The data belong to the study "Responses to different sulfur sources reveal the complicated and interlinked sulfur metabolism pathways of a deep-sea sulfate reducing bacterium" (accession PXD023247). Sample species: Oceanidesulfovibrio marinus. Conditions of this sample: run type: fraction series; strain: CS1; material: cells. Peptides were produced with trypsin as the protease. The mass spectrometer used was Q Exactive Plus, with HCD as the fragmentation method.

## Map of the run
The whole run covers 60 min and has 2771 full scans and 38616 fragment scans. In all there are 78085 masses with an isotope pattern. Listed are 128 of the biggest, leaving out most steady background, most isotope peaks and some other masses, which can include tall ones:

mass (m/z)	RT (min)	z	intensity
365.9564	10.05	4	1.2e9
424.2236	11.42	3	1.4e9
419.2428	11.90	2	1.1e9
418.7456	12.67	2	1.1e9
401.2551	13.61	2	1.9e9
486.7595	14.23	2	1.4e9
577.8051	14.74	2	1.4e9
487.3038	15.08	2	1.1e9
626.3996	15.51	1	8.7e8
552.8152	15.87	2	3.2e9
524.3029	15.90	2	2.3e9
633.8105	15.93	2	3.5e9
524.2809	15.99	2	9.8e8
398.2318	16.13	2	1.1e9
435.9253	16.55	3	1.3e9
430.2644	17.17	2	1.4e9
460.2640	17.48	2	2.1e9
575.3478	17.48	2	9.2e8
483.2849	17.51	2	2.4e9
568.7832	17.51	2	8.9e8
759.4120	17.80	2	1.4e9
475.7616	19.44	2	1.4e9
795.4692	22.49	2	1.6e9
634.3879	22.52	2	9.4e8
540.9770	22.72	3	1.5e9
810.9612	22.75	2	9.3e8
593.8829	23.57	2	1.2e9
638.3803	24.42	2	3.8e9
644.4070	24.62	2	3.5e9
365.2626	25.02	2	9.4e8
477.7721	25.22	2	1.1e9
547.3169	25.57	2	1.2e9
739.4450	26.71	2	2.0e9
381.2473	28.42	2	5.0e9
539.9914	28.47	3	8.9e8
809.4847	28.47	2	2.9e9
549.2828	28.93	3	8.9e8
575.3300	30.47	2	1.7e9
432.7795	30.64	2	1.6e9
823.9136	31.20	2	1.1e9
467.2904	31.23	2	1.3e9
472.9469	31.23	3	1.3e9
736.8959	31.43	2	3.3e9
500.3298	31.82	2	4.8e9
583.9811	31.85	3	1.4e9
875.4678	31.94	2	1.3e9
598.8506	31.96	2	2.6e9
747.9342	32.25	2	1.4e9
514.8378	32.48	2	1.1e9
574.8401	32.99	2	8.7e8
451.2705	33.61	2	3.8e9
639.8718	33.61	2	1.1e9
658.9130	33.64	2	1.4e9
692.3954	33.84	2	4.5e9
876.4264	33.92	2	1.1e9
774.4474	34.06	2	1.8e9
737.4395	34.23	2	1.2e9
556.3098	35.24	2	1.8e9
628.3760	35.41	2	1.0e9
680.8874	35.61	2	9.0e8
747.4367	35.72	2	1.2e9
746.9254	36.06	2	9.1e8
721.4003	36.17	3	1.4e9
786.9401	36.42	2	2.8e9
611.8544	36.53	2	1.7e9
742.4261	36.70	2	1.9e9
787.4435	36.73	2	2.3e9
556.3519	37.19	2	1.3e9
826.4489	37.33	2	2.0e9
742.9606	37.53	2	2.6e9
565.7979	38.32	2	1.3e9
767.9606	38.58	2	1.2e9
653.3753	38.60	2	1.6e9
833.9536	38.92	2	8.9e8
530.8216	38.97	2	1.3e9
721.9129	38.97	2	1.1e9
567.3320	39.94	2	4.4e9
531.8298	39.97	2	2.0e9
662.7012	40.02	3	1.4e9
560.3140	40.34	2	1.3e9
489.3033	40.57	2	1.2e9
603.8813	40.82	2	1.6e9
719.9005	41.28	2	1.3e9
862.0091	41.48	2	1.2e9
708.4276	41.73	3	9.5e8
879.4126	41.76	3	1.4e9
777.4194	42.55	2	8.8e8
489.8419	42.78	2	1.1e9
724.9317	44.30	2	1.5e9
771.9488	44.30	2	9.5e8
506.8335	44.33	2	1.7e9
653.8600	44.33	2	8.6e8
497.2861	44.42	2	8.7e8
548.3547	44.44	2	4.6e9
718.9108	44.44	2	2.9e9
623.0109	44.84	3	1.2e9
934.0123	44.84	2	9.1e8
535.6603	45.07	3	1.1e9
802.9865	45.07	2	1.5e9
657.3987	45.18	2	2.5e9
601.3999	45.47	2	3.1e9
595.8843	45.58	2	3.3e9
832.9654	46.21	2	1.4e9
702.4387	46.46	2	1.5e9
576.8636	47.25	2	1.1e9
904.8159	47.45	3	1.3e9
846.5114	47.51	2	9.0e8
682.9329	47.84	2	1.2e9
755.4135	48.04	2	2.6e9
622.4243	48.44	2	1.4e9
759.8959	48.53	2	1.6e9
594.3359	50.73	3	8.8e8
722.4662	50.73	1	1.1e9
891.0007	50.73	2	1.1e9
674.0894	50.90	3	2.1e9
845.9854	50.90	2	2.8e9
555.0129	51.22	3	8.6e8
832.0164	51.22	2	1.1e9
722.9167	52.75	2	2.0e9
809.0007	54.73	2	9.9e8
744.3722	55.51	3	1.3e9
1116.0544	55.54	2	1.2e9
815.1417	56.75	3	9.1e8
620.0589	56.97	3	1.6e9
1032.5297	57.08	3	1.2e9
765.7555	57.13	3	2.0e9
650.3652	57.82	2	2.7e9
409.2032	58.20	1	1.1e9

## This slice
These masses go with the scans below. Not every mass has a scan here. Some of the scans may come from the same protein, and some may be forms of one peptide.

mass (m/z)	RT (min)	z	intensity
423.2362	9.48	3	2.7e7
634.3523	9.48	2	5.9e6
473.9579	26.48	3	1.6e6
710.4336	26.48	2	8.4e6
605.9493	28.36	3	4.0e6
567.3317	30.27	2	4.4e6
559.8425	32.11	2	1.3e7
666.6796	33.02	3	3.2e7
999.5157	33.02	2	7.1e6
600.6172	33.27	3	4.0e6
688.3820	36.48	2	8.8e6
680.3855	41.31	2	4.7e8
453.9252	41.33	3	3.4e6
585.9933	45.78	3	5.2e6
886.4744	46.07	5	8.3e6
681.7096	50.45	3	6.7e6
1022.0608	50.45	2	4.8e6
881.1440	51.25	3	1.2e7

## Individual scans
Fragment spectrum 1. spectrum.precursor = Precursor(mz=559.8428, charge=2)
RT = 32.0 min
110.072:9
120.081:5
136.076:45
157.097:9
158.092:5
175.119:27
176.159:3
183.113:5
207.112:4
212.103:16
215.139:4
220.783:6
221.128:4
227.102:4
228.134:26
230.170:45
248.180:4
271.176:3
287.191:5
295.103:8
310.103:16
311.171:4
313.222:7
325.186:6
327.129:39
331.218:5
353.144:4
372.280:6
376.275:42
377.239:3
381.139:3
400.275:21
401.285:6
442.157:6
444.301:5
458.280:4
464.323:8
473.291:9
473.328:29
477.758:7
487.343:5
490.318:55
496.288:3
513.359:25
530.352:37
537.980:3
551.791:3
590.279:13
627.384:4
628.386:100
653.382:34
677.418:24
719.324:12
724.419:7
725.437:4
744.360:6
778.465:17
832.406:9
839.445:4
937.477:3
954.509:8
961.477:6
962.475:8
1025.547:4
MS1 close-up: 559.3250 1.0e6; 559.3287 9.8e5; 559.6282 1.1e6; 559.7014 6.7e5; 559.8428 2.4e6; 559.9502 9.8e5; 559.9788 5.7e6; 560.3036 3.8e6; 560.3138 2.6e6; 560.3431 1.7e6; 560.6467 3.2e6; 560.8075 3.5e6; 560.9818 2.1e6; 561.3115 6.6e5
Explained peaks:
230.170 intact tag
376.275 y1
530.352 y3
473.328 y2
228.134 b3
677.418 y4
778.465 y5
157.097 b2
120.081 F immonium
Suggested sequence: VGALTFGPK[+229.1629]
Chance of being right: 99%
Protein: Lactate utilization protein (E8L03_04905, A0ABX6NFD5)

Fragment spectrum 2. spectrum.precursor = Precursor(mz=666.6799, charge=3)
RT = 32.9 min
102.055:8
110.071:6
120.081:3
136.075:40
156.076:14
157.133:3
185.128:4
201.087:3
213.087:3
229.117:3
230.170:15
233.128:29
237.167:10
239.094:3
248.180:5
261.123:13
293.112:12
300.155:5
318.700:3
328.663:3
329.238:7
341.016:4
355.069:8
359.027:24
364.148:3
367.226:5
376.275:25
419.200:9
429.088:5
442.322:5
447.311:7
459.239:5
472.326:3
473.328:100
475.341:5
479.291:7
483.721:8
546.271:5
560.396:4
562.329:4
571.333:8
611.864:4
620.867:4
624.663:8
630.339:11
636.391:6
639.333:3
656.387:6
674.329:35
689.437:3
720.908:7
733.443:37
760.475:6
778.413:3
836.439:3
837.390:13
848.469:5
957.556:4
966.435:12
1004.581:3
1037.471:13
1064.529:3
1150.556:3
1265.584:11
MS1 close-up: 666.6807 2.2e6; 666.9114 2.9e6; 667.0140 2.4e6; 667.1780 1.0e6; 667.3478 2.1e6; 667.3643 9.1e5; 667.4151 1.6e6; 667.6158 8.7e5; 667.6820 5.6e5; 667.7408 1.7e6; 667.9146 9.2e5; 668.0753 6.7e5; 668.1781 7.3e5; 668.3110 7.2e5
Explained peaks:
473.328 y2
136.075 Y immonium
733.443 y4
674.329 b4
233.128 internal PY-28
376.275 y1
230.170 intact tag
1037.471 b7
261.123 internal PY
837.390 b5
293.112 internal YE
966.435 b6
1265.584 b9
237.167 y2^2
102.055 E immonium
636.391 y3
367.226 y4^2
459.239 b2
546.271 b3
300.155 internal ALD
848.469 y5
185.128 internal AL
1150.556 b8
318.700 y3^2
213.087 internal DP
157.133 internal AL-28
201.087 internal EA
229.117 internal LD
364.148 internal YEA
Suggested sequence: [+229.1629]-NDSQYEALDPYPK[+229.1629]
Chance of being right: 99%
Protein: Lactate utilization protein (E8L03_04905, A0ABX6NFD5)

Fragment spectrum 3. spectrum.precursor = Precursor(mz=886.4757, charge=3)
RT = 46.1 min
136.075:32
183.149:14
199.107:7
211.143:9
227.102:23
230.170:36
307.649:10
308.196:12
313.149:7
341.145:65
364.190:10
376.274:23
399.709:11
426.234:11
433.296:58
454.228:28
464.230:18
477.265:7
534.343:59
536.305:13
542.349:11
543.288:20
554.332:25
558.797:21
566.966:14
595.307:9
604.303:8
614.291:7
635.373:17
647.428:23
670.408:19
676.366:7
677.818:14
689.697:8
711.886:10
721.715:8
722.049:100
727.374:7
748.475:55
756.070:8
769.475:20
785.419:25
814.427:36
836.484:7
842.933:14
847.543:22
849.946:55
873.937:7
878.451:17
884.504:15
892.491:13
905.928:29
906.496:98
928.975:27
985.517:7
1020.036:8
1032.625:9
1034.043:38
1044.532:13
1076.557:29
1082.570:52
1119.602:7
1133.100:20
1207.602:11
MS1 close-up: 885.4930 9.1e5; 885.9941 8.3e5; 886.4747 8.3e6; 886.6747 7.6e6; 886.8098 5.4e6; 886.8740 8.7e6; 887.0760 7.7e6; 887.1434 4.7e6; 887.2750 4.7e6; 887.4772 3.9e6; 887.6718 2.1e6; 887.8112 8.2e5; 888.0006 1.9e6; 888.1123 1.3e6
Explained peaks:
534.343 y3
433.296 y2
748.475 y5
230.170 intact tag
136.075 Y immonium
376.274 y1
647.428 y4
847.543 y6
769.475 b5
670.408 b4
878.451 y14-18^2
884.504 b6
1044.532 b7
542.349 b3
1207.602 b8
1032.625 y8
Suggested sequence: [+229.1629]-QALQVDC[+57.0215]YM[+15.9949]LSANAVTLTGK[+229.1629]
Chance of being right: 99%
Protein: Lactate utilization protein (E8L03_04905, A0ABX6NFD5)

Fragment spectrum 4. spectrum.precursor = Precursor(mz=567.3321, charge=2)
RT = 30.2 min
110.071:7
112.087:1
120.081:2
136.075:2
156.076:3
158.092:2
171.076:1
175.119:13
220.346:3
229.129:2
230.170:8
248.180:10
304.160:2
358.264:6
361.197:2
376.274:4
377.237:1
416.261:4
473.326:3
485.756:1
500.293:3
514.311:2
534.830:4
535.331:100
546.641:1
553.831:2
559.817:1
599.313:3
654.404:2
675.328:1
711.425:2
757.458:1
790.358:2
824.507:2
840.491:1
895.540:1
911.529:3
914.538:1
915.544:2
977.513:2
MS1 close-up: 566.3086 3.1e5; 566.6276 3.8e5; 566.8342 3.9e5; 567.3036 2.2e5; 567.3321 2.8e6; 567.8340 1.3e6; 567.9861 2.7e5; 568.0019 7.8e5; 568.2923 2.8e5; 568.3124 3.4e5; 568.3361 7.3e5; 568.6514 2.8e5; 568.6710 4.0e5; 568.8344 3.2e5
Explained peaks:
535.331 p-64^2
175.119 y1
230.170 intact tag
416.261 y4
654.404 b4-64
158.092 y1-17
229.129 y2-17
711.425 b5-64
824.507 b6-64
757.458 y7
112.087 R-17 immonium
895.540 b7-64
Suggested sequence: [+229.1629]-M[+15.9949]VLEGLAR
Chance of being right: 90%
Protein: Molybdopterin oxidoreductase family protein (E8L03_08020, A0ABX6NGJ2)

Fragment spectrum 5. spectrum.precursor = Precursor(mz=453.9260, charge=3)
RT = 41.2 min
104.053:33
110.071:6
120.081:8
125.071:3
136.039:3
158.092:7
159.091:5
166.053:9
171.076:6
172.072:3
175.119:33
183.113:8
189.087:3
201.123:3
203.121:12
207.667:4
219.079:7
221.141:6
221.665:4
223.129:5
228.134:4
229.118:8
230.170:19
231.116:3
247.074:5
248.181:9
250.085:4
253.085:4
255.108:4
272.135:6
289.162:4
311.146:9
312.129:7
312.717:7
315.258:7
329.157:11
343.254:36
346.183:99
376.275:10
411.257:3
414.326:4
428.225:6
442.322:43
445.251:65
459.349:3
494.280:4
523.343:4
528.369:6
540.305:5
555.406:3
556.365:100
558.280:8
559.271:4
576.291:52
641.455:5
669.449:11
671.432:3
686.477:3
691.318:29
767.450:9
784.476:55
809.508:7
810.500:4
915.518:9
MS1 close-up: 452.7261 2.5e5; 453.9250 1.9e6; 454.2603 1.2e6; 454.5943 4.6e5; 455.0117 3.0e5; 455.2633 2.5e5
Explained peaks:
556.365 b3
346.183 y3
445.251 y4
784.476 b5
576.291 y5
442.322 b2
343.254 b1
175.119 y1
104.053 M immonium
691.318 y6
230.170 intact tag
203.121 internal MV-28
329.157 y3-17
669.449 b4
767.450 b5-17
915.518 b6
229.118 internal LD
158.092 y1-17
219.079 internal DM-28
315.258 a1
272.135 y2-17
528.369 a3
428.225 y4-17
247.074 internal DM
641.455 a4
223.129 y4^2
414.326 a2
228.134 internal NL
289.162 y2
231.116 internal MV
172.072 internal GN
201.123 internal LD-28
Suggested sequence: [+229.1629]-LVNLDMVGNR
Chance of being right: 99%
Protein: Lactate utilization protein (E8L03_04905, A0ABX6NFD5)

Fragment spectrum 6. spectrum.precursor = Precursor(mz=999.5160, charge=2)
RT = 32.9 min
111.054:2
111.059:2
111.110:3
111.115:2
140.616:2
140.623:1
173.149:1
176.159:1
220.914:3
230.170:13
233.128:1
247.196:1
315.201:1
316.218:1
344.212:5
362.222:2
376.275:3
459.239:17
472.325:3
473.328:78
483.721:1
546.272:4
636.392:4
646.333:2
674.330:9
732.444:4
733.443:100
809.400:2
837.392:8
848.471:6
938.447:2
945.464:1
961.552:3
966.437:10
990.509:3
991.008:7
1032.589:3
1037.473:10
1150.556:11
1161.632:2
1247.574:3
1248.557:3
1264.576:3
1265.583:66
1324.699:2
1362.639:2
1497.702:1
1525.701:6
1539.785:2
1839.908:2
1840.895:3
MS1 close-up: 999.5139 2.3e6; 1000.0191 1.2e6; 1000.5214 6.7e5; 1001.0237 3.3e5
The same neutral mass as scan 2, at another charge and at about the same time. Shared peaks include scan 2's b7, b8, b9, y1, y2, y3, y4 and y5.
Explained peaks:
733.443 y4
473.328 y2
1265.583 b9
459.239 b2
230.170 intact tag
1150.556 b8
966.437 b6
1037.473 b7
674.330 b4
837.392 b5
991.008 p-17^2
848.471 y5
1525.701 b11
344.212 b1
546.272 b3
636.392 y3
990.509 p-18^2
1032.589 y7
376.275 y1
1248.557 b9-17
1247.574 b9-18
961.552 y6
1539.785 y11
1161.632 y8
646.333 a4
809.400 a5
1324.699 y9
1362.639 b10
1497.702 a11
316.218 a1
Suggested sequence: [+229.1629]-NDSQYEALDPYPK[+229.1629]
Chance of being right: 99%
Protein: Lactate utilization protein (E8L03_04905, A0ABX6NFD5)

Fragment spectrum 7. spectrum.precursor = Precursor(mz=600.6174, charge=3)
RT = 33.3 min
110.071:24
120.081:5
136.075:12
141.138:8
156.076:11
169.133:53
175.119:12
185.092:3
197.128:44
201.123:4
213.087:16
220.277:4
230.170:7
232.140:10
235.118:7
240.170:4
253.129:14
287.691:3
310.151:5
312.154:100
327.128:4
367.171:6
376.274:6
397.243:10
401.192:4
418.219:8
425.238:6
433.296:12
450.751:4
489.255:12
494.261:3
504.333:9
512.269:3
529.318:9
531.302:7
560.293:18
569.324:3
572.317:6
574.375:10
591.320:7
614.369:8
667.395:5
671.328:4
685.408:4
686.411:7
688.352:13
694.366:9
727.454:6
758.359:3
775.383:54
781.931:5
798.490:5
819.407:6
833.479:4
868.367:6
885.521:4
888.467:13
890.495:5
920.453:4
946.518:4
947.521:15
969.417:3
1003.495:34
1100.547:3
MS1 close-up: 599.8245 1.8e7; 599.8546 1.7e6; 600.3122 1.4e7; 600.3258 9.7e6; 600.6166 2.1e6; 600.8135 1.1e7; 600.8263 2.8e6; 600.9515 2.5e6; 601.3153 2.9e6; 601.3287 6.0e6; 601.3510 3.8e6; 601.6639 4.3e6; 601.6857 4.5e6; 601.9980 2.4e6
Explained peaks:
110.071 H immonium
136.075 Y immonium
175.119 y1
694.366 y5
230.170 intact tag
531.302 y4
868.367 b5
969.417 b6
Suggested sequence: [+229.1629]-MDNYDTHYWGLR
Chance of being right: 90%
Protein: Lactate utilization protein (E8L03_04905, A0ABX6NFD5)

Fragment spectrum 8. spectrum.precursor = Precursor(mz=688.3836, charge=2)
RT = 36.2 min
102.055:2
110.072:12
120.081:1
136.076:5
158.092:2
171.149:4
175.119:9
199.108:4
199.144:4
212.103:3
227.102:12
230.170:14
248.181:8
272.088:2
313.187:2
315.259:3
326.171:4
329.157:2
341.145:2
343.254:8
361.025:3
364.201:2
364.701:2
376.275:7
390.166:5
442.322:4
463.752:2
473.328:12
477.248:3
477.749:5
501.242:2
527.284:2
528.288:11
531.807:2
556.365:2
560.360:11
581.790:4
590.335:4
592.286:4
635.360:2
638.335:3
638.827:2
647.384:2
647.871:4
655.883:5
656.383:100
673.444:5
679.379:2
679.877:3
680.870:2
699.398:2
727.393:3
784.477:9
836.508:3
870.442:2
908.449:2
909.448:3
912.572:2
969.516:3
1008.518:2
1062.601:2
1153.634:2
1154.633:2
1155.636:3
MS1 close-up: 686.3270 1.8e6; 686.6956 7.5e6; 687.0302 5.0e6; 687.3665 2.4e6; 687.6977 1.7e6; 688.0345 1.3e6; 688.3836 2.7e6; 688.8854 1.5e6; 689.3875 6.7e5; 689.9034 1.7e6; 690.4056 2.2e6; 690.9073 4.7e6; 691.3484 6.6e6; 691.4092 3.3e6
Against scan 5, the neutral mass is about 16.00 Da heavier. The peaks in common include that scan's b1, b2, b3, b5 and y1. Moved by the same mass: that scan's y5 to 592.286.
Explained peaks:
656.383 p-64^2
230.170 intact tag
528.288 y5-64
784.477 b5
175.119 y1
343.254 b1
592.286 y5
442.322 b2
315.259 a1
969.516 y9-64
679.877 p-18^2 isotope
556.365 b3
679.379 p-18^2
870.442 y8-64
329.157 y3-17
158.092 y1-17
Suggested sequence: [+229.1629]-LVNLDM[+15.9949]VGNR
Chance of being right: 90%
Protein: Lactate utilization protein (E8L03_04905, A0ABX6NFD5)

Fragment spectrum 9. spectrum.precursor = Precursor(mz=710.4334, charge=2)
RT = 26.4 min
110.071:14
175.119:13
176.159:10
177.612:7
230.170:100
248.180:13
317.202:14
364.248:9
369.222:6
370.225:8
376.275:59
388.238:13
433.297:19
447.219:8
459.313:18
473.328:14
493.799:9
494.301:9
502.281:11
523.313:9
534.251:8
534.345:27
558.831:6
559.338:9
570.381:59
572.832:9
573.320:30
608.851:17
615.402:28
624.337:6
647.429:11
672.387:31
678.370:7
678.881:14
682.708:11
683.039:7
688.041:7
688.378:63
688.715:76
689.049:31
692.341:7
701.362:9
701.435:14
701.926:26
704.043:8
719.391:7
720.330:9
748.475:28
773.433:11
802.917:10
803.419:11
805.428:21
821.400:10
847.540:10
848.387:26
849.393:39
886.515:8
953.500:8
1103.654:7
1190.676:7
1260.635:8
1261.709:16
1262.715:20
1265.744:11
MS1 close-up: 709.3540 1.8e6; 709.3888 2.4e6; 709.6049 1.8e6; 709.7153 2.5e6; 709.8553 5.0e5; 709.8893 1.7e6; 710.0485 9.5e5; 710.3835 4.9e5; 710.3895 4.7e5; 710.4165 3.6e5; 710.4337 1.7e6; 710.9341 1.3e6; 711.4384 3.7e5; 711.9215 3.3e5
Compared with scan 3, this peptide measures about 1237.55 Da lighter. Recurring here: that scan's y1, y2, y3, y4, y5 and y6.
Explained peaks:
230.170 intact tag
376.275 y1
672.387 b5
573.320 b4
748.475 y5
534.345 y3
433.297 y2
317.202 b1
388.238 b2
502.281 b3
647.429 y4
773.433 b6
847.540 y6
886.515 b7
370.225 b2-18
1103.654 y9
Suggested sequence: [+229.1629]-SANAVTLTGK[+229.1629]
Chance of being right: 99%
Protein: Lactate utilization protein (E8L03_04905, A0ABX6NFD5)

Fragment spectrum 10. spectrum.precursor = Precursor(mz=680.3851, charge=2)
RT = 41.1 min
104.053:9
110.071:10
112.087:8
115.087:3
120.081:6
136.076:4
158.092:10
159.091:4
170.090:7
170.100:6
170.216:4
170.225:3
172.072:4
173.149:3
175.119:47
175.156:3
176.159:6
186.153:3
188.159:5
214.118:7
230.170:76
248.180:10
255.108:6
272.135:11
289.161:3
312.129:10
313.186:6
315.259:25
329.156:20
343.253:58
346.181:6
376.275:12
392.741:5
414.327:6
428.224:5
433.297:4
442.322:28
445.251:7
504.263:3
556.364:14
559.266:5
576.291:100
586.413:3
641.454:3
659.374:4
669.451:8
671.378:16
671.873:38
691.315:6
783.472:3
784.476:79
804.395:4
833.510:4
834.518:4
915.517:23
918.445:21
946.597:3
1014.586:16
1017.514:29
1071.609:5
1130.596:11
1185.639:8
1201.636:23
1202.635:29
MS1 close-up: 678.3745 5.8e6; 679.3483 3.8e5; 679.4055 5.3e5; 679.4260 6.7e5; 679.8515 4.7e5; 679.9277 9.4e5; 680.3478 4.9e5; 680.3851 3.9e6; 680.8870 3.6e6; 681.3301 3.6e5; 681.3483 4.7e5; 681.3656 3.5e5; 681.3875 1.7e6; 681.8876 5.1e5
Same neutral mass as scan 5, in a different charge state and at about the same time. Shared peaks include that scan's b5, b6, y1, y2, y3, y4, y5 and y6.
Explained peaks:
576.291 y5
784.476 b5
230.170 intact tag
343.253 b1
175.119 y1
671.873 p-17^2
1017.514 y9
442.322 b2
315.259 a1
915.517 b6
918.445 y8
329.156 y3-17
1014.586 b7
671.378 p-18^2
556.364 b3
272.135 y2-17
158.092 y1-17
104.053 M immonium
1185.639 b9
669.451 b4
112.087 R-17 immonium
214.118 internal VN
445.251 y4
691.315 y6
346.181 y3
414.327 a2
1071.609 b8
428.224 y4-17
559.266 y5-17
804.395 y7
172.072 internal GN
289.161 y2
641.454 a4
Suggested sequence: [+229.1629]-LVNLDMVGNR
Chance of being right: 99%
Protein: Lactate utilization protein (E8L03_04905, A0ABX6NFD5)

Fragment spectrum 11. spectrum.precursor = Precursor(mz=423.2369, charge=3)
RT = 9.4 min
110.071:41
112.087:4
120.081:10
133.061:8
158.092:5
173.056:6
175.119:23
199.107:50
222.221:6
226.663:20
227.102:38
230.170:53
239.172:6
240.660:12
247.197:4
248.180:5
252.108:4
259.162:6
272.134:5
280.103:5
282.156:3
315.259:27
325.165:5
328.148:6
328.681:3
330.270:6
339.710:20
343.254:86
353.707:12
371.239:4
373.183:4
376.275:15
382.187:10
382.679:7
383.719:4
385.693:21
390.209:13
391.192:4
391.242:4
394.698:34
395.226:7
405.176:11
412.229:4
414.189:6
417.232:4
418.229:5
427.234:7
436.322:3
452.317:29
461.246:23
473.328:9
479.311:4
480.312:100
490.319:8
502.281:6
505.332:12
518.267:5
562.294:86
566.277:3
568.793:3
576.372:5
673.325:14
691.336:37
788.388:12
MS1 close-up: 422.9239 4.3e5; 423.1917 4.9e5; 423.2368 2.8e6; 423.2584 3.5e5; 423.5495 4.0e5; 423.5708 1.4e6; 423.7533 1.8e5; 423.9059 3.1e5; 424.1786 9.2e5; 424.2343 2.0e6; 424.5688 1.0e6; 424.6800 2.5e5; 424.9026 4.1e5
Explained peaks:
480.312 b2
562.294 y5
343.254 b1
230.170 intact tag
199.107 internal PE-28
110.071 H immonium
227.102 internal PE
691.336 y6
394.698 y7^2
452.317 a2
315.259 a1
175.119 y1
461.246 y4
385.693 y7-18^2
673.325 y6-18
390.209 y3
240.660 b2^2
788.388 y7
353.707 b4^2
395.226 b5-18^2
328.148 internal PET
272.134 y2-17
158.092 y1-17
112.087 R-17 immonium
373.183 y3-17
417.232 p-18^3
Suggested sequence: [+229.1629]-IHPETATNR
Chance of being right: 99%
Protein: Molybdopterin oxidoreductase family protein (E8L03_08020, A0ABX6NGJ2)

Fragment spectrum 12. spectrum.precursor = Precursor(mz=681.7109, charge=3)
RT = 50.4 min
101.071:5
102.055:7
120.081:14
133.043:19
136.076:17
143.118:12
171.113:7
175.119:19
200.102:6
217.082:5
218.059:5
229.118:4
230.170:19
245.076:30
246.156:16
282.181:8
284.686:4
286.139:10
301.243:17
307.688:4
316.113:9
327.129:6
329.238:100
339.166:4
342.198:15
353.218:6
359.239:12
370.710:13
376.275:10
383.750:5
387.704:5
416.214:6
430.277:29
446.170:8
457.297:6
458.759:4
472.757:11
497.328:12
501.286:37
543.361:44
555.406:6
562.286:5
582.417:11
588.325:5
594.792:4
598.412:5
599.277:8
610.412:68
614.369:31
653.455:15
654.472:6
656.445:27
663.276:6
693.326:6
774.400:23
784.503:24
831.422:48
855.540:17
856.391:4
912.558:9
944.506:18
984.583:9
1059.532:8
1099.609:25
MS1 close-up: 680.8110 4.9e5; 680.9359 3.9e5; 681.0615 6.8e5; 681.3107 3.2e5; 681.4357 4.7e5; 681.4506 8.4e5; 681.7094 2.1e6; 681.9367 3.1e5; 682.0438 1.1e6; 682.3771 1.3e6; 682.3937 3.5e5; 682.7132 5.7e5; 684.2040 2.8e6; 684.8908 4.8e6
Explained peaks:
831.422 b6
543.361 y5
501.286 b3
614.369 b4
245.076 internal DE
430.277 y4
656.445 y6
1099.609 y10
784.503 y7
774.400 b5
175.119 y1
133.043 C(cam) immonium
230.170 intact tag
944.506 b7
855.540 y8
246.156 y2
143.118 internal GI-28
359.239 y3
286.139 internal GID
984.583 y9
316.113 internal DEA
446.170 internal C[+57.0215]GID
1059.532 b8
171.113 internal GI
102.055 E immonium
200.102 internal AQ
218.059 internal C[+57.0215]G
101.071 Q immonium
217.082 internal DE-28
229.118 internal ID
Suggested sequence: [+229.1629]-AAEIC[+57.0215]GIDEAQIIALAR
Chance of being right: 99%
Protein: Molybdopterin oxidoreductase family protein (E8L03_08020, A0ABX6NGJ2)
Probable second peptide in the scan: [+229.1629]-TAC[+57.0215]MYIC[+57.0215]PNDLM[+15.9949]ILDPDEM[+15.9949]R/4 at m/z 680.56, with b3 562.286, y5 663.276, b4 693.326, b5 856.391

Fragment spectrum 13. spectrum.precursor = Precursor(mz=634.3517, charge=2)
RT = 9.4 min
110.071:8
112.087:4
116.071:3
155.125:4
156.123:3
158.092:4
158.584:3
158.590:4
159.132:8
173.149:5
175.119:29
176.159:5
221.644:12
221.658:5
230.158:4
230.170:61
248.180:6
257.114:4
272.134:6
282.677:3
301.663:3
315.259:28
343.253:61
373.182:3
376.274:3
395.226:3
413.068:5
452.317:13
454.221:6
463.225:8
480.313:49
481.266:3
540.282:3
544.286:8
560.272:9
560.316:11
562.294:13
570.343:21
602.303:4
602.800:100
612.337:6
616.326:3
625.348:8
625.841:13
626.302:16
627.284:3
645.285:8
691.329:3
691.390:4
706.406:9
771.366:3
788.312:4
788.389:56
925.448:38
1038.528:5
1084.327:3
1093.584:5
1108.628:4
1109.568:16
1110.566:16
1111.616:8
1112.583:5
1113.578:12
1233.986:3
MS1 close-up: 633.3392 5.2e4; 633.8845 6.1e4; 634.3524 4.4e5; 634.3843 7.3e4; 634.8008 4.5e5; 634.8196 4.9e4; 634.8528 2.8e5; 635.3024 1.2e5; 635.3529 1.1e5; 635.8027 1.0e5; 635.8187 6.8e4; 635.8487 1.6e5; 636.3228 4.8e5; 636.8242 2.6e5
The same neutral mass as scan 11, at another charge and at about the same time. Shared peaks include that scan's b1, b2, y1, y5, y6 and y7.
Explained peaks:
230.170 intact tag
343.253 b1
788.389 y7
480.313 b2
925.448 y8
175.119 y1
315.259 a1
562.294 y5
625.841 p-17^2
452.317 a2
706.406 b4
463.225 y8^2
110.071 H immonium
544.286 y5-18
625.348 p-18^2
272.134 y2-17
454.221 y8-18^2
1093.584 b8
158.092 y1-17
112.087 R-17 immonium
395.226 b5-18^2
771.366 y7-17
373.182 y3-17
691.329 y6
481.266 b7-18^2
Suggested sequence: [+229.1629]-IHPETATNR
Chance of being right: 98%
Protein: Molybdopterin oxidoreductase family protein (E8L03_08020, A0ABX6NGJ2)

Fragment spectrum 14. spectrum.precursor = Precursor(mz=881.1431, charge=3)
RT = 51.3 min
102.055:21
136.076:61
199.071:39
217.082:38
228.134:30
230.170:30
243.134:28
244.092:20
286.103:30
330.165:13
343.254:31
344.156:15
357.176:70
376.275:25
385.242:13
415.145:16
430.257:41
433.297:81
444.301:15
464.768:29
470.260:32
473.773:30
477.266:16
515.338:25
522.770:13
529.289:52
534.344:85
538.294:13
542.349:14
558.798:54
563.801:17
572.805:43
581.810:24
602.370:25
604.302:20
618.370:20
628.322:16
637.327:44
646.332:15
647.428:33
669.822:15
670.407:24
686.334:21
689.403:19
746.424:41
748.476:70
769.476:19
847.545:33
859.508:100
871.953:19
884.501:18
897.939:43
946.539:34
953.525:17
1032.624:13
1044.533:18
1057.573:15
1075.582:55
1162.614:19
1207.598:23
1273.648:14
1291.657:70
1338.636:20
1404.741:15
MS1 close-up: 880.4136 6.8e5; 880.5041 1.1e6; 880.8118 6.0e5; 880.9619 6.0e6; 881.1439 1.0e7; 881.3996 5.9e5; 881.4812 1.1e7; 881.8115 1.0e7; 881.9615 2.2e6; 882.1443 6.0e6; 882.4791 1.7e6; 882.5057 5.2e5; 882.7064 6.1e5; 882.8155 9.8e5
Relative to scan 3, this peptide measures about 16.00 Da lighter. Shared peaks include scan 3's b8, y1, y2, y3, y4, y5, y6 and y8.
Explained peaks:
534.344 y3
433.297 y2
748.476 y5
136.076 Y immonium
647.428 y4
847.545 y6
230.170 intact tag
376.275 y1
670.407 b4
1207.598 b8
1338.636 b9
769.476 b5
1044.533 b7
884.501 b6
344.156 internal SANA
542.349 b3
1032.624 y8
385.242 internal AVTL
Suggested sequence: [+229.1629]-QALQVDC[+57.0215]YMLSANAVTLTGK[+229.1629]
Chance of being right: 99%
Protein: Lactate utilization protein (E8L03_04905, A0ABX6NFD5)

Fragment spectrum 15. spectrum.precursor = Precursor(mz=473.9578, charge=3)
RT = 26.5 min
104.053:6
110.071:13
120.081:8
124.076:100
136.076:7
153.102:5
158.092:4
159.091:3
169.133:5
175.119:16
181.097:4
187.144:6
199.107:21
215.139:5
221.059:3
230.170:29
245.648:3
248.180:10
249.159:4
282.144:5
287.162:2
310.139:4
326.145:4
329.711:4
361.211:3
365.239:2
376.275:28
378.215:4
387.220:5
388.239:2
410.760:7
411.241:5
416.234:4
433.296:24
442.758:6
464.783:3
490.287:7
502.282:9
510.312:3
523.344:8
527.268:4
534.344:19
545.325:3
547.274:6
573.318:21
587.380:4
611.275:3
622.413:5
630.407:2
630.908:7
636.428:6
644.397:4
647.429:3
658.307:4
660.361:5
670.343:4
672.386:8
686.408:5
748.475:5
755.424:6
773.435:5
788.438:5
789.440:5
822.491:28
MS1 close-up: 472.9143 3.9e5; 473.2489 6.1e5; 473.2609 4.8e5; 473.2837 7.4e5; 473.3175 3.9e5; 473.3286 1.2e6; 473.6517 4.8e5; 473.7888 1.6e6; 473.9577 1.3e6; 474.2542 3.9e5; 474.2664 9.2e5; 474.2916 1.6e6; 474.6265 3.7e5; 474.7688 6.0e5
The same neutral mass as scan 9, in a different charge state and at about the same time. Recurring here: scan 9's b4, b5, b6, y1, y2, y3, y4 and y5.
Explained peaks:
230.170 intact tag
376.275 y1
433.296 y2
573.318 b4
534.344 y3
502.282 b3
672.386 b5
755.424 b6-18
773.435 b6
748.475 y5
647.429 y4
545.325 a4
388.239 b2
630.407 y4-17
Suggested sequence: [+229.1629]-SANAVTLTGK[+229.1629]
Chance of being right: 99%
Protein: Lactate utilization protein (E8L03_04905, A0ABX6NFD5)

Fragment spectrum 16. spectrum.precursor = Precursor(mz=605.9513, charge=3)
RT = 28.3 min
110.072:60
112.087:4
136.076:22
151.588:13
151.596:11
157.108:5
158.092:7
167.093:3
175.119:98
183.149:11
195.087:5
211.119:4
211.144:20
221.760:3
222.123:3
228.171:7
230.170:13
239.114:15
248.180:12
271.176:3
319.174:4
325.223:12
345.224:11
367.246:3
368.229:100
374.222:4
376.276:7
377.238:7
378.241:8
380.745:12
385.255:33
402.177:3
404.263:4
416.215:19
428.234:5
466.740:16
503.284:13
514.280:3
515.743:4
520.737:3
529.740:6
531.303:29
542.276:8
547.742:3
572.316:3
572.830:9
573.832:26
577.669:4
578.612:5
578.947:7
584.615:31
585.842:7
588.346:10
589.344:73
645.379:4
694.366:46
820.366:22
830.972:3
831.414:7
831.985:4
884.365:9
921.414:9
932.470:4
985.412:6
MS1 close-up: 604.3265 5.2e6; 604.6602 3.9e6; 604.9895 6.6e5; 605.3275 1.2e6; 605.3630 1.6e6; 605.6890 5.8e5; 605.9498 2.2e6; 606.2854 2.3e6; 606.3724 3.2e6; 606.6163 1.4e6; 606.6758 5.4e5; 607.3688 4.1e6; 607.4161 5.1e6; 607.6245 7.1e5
Compared with scan 7, this peptide measures about 16.00 Da heavier. Recurring here: scan 7's y1, y4 and y5. Shifted by that mass: that scan's b5 to 884.365, b6 to 985.412.
Explained peaks:
175.119 y1
110.072 H immonium
694.366 y5
584.615 p-64^3
531.303 y4
820.366 b5-64
136.076 Y immonium
416.215 y6^2
466.740 y7^2
230.170 intact tag
345.224 y3
921.414 b6-64
884.365 b5
542.276 b3-64
158.092 y1-17
985.412 b6
157.108 y1-18
428.234 b2-64
112.087 R-17 immonium
932.470 y7
515.743 y8-17^2
402.177 internal THY
271.176 y2-17
514.280 y4-17
Suggested sequence: [+229.1629]-M[+15.9949]DNYDTHYWGLR
Chance of being right: 99%
Protein: Lactate utilization protein (E8L03_04905, A0ABX6NFD5)

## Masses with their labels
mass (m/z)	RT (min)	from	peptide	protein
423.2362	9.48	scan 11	[+229.1629]-IHPETATNR	Molybdopterin oxidoreductase family protein (A0ABX6NGJ2)
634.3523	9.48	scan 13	[+229.1629]-IHPETATNR	Molybdopterin oxidoreductase family protein (A0ABX6NGJ2)
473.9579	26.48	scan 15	[+229.1629]-SANAVTLTGK[+229.1629]	Lactate utilization protein (A0ABX6NFD5)
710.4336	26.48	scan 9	[+229.1629]-SANAVTLTGK[+229.1629]	Lactate utilization protein (A0ABX6NFD5)
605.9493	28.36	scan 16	[+229.1629]-M[+15.9949]DNYDTHYWGLR	Lactate utilization protein (A0ABX6NFD5)
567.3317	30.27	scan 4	[+229.1629]-M[+15.9949]VLEGLAR	Molybdopterin oxidoreductase family protein (A0ABX6NGJ2)
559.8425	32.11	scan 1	VGALTFGPK[+229.1629]	Lactate utilization protein (A0ABX6NFD5)
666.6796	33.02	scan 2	[+229.1629]-NDSQYEALDPYPK[+229.1629]	Lactate utilization protein (A0ABX6NFD5)
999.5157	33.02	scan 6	[+229.1629]-NDSQYEALDPYPK[+229.1629]	Lactate utilization protein (A0ABX6NFD5)
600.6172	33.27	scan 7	[+229.1629]-MDNYDTHYWGLR	Lactate utilization protein (A0ABX6NFD5)
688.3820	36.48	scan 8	[+229.1629]-LVNLDM[+15.9949]VGNR	Lactate utilization protein (A0ABX6NFD5)
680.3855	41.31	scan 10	[+229.1629]-LVNLDMVGNR	Lactate utilization protein (A0ABX6NFD5)
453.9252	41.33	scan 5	[+229.1629]-LVNLDMVGNR	Lactate utilization protein (A0ABX6NFD5)
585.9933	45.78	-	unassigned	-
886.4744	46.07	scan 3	[+229.1629]-QALQVDC[+57.0215]YM[+15.9949]LSANAVTLTGK[+229.1629]	Lactate utilization protein (A0ABX6NFD5)
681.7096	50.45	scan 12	[+229.1629]-AAEIC[+57.0215]GIDEAQIIALAR	Molybdopterin oxidoreductase family protein (A0ABX6NGJ2)
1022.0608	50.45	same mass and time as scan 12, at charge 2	[+229.1629]-AAEIC[+57.0215]GIDEAQIIALAR	Molybdopterin oxidoreductase family protein (A0ABX6NGJ2)
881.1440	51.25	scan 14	[+229.1629]-QALQVDC[+57.0215]YMLSANAVTLTGK[+229.1629]	Lactate utilization protein (A0ABX6NFD5)

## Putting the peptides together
- Scans 1, 2, 3, 5, 6, 7, 8, 9, 10, 14, 15 and 16: 6 peptides of Lactate utilization protein (E8L03_04905, A0ABX6NFD5). These scans cover residues 1-12, 72-84 and 97-135 of its 217 residues.
- Scans 4, 11, 12 and 13: 3 peptides of Molybdopterin oxidoreductase family protein (E8L03_08020, A0ABX6NGJ2). These scans cover residues 262-278, 387-394 and 589-597 of its 673 residues.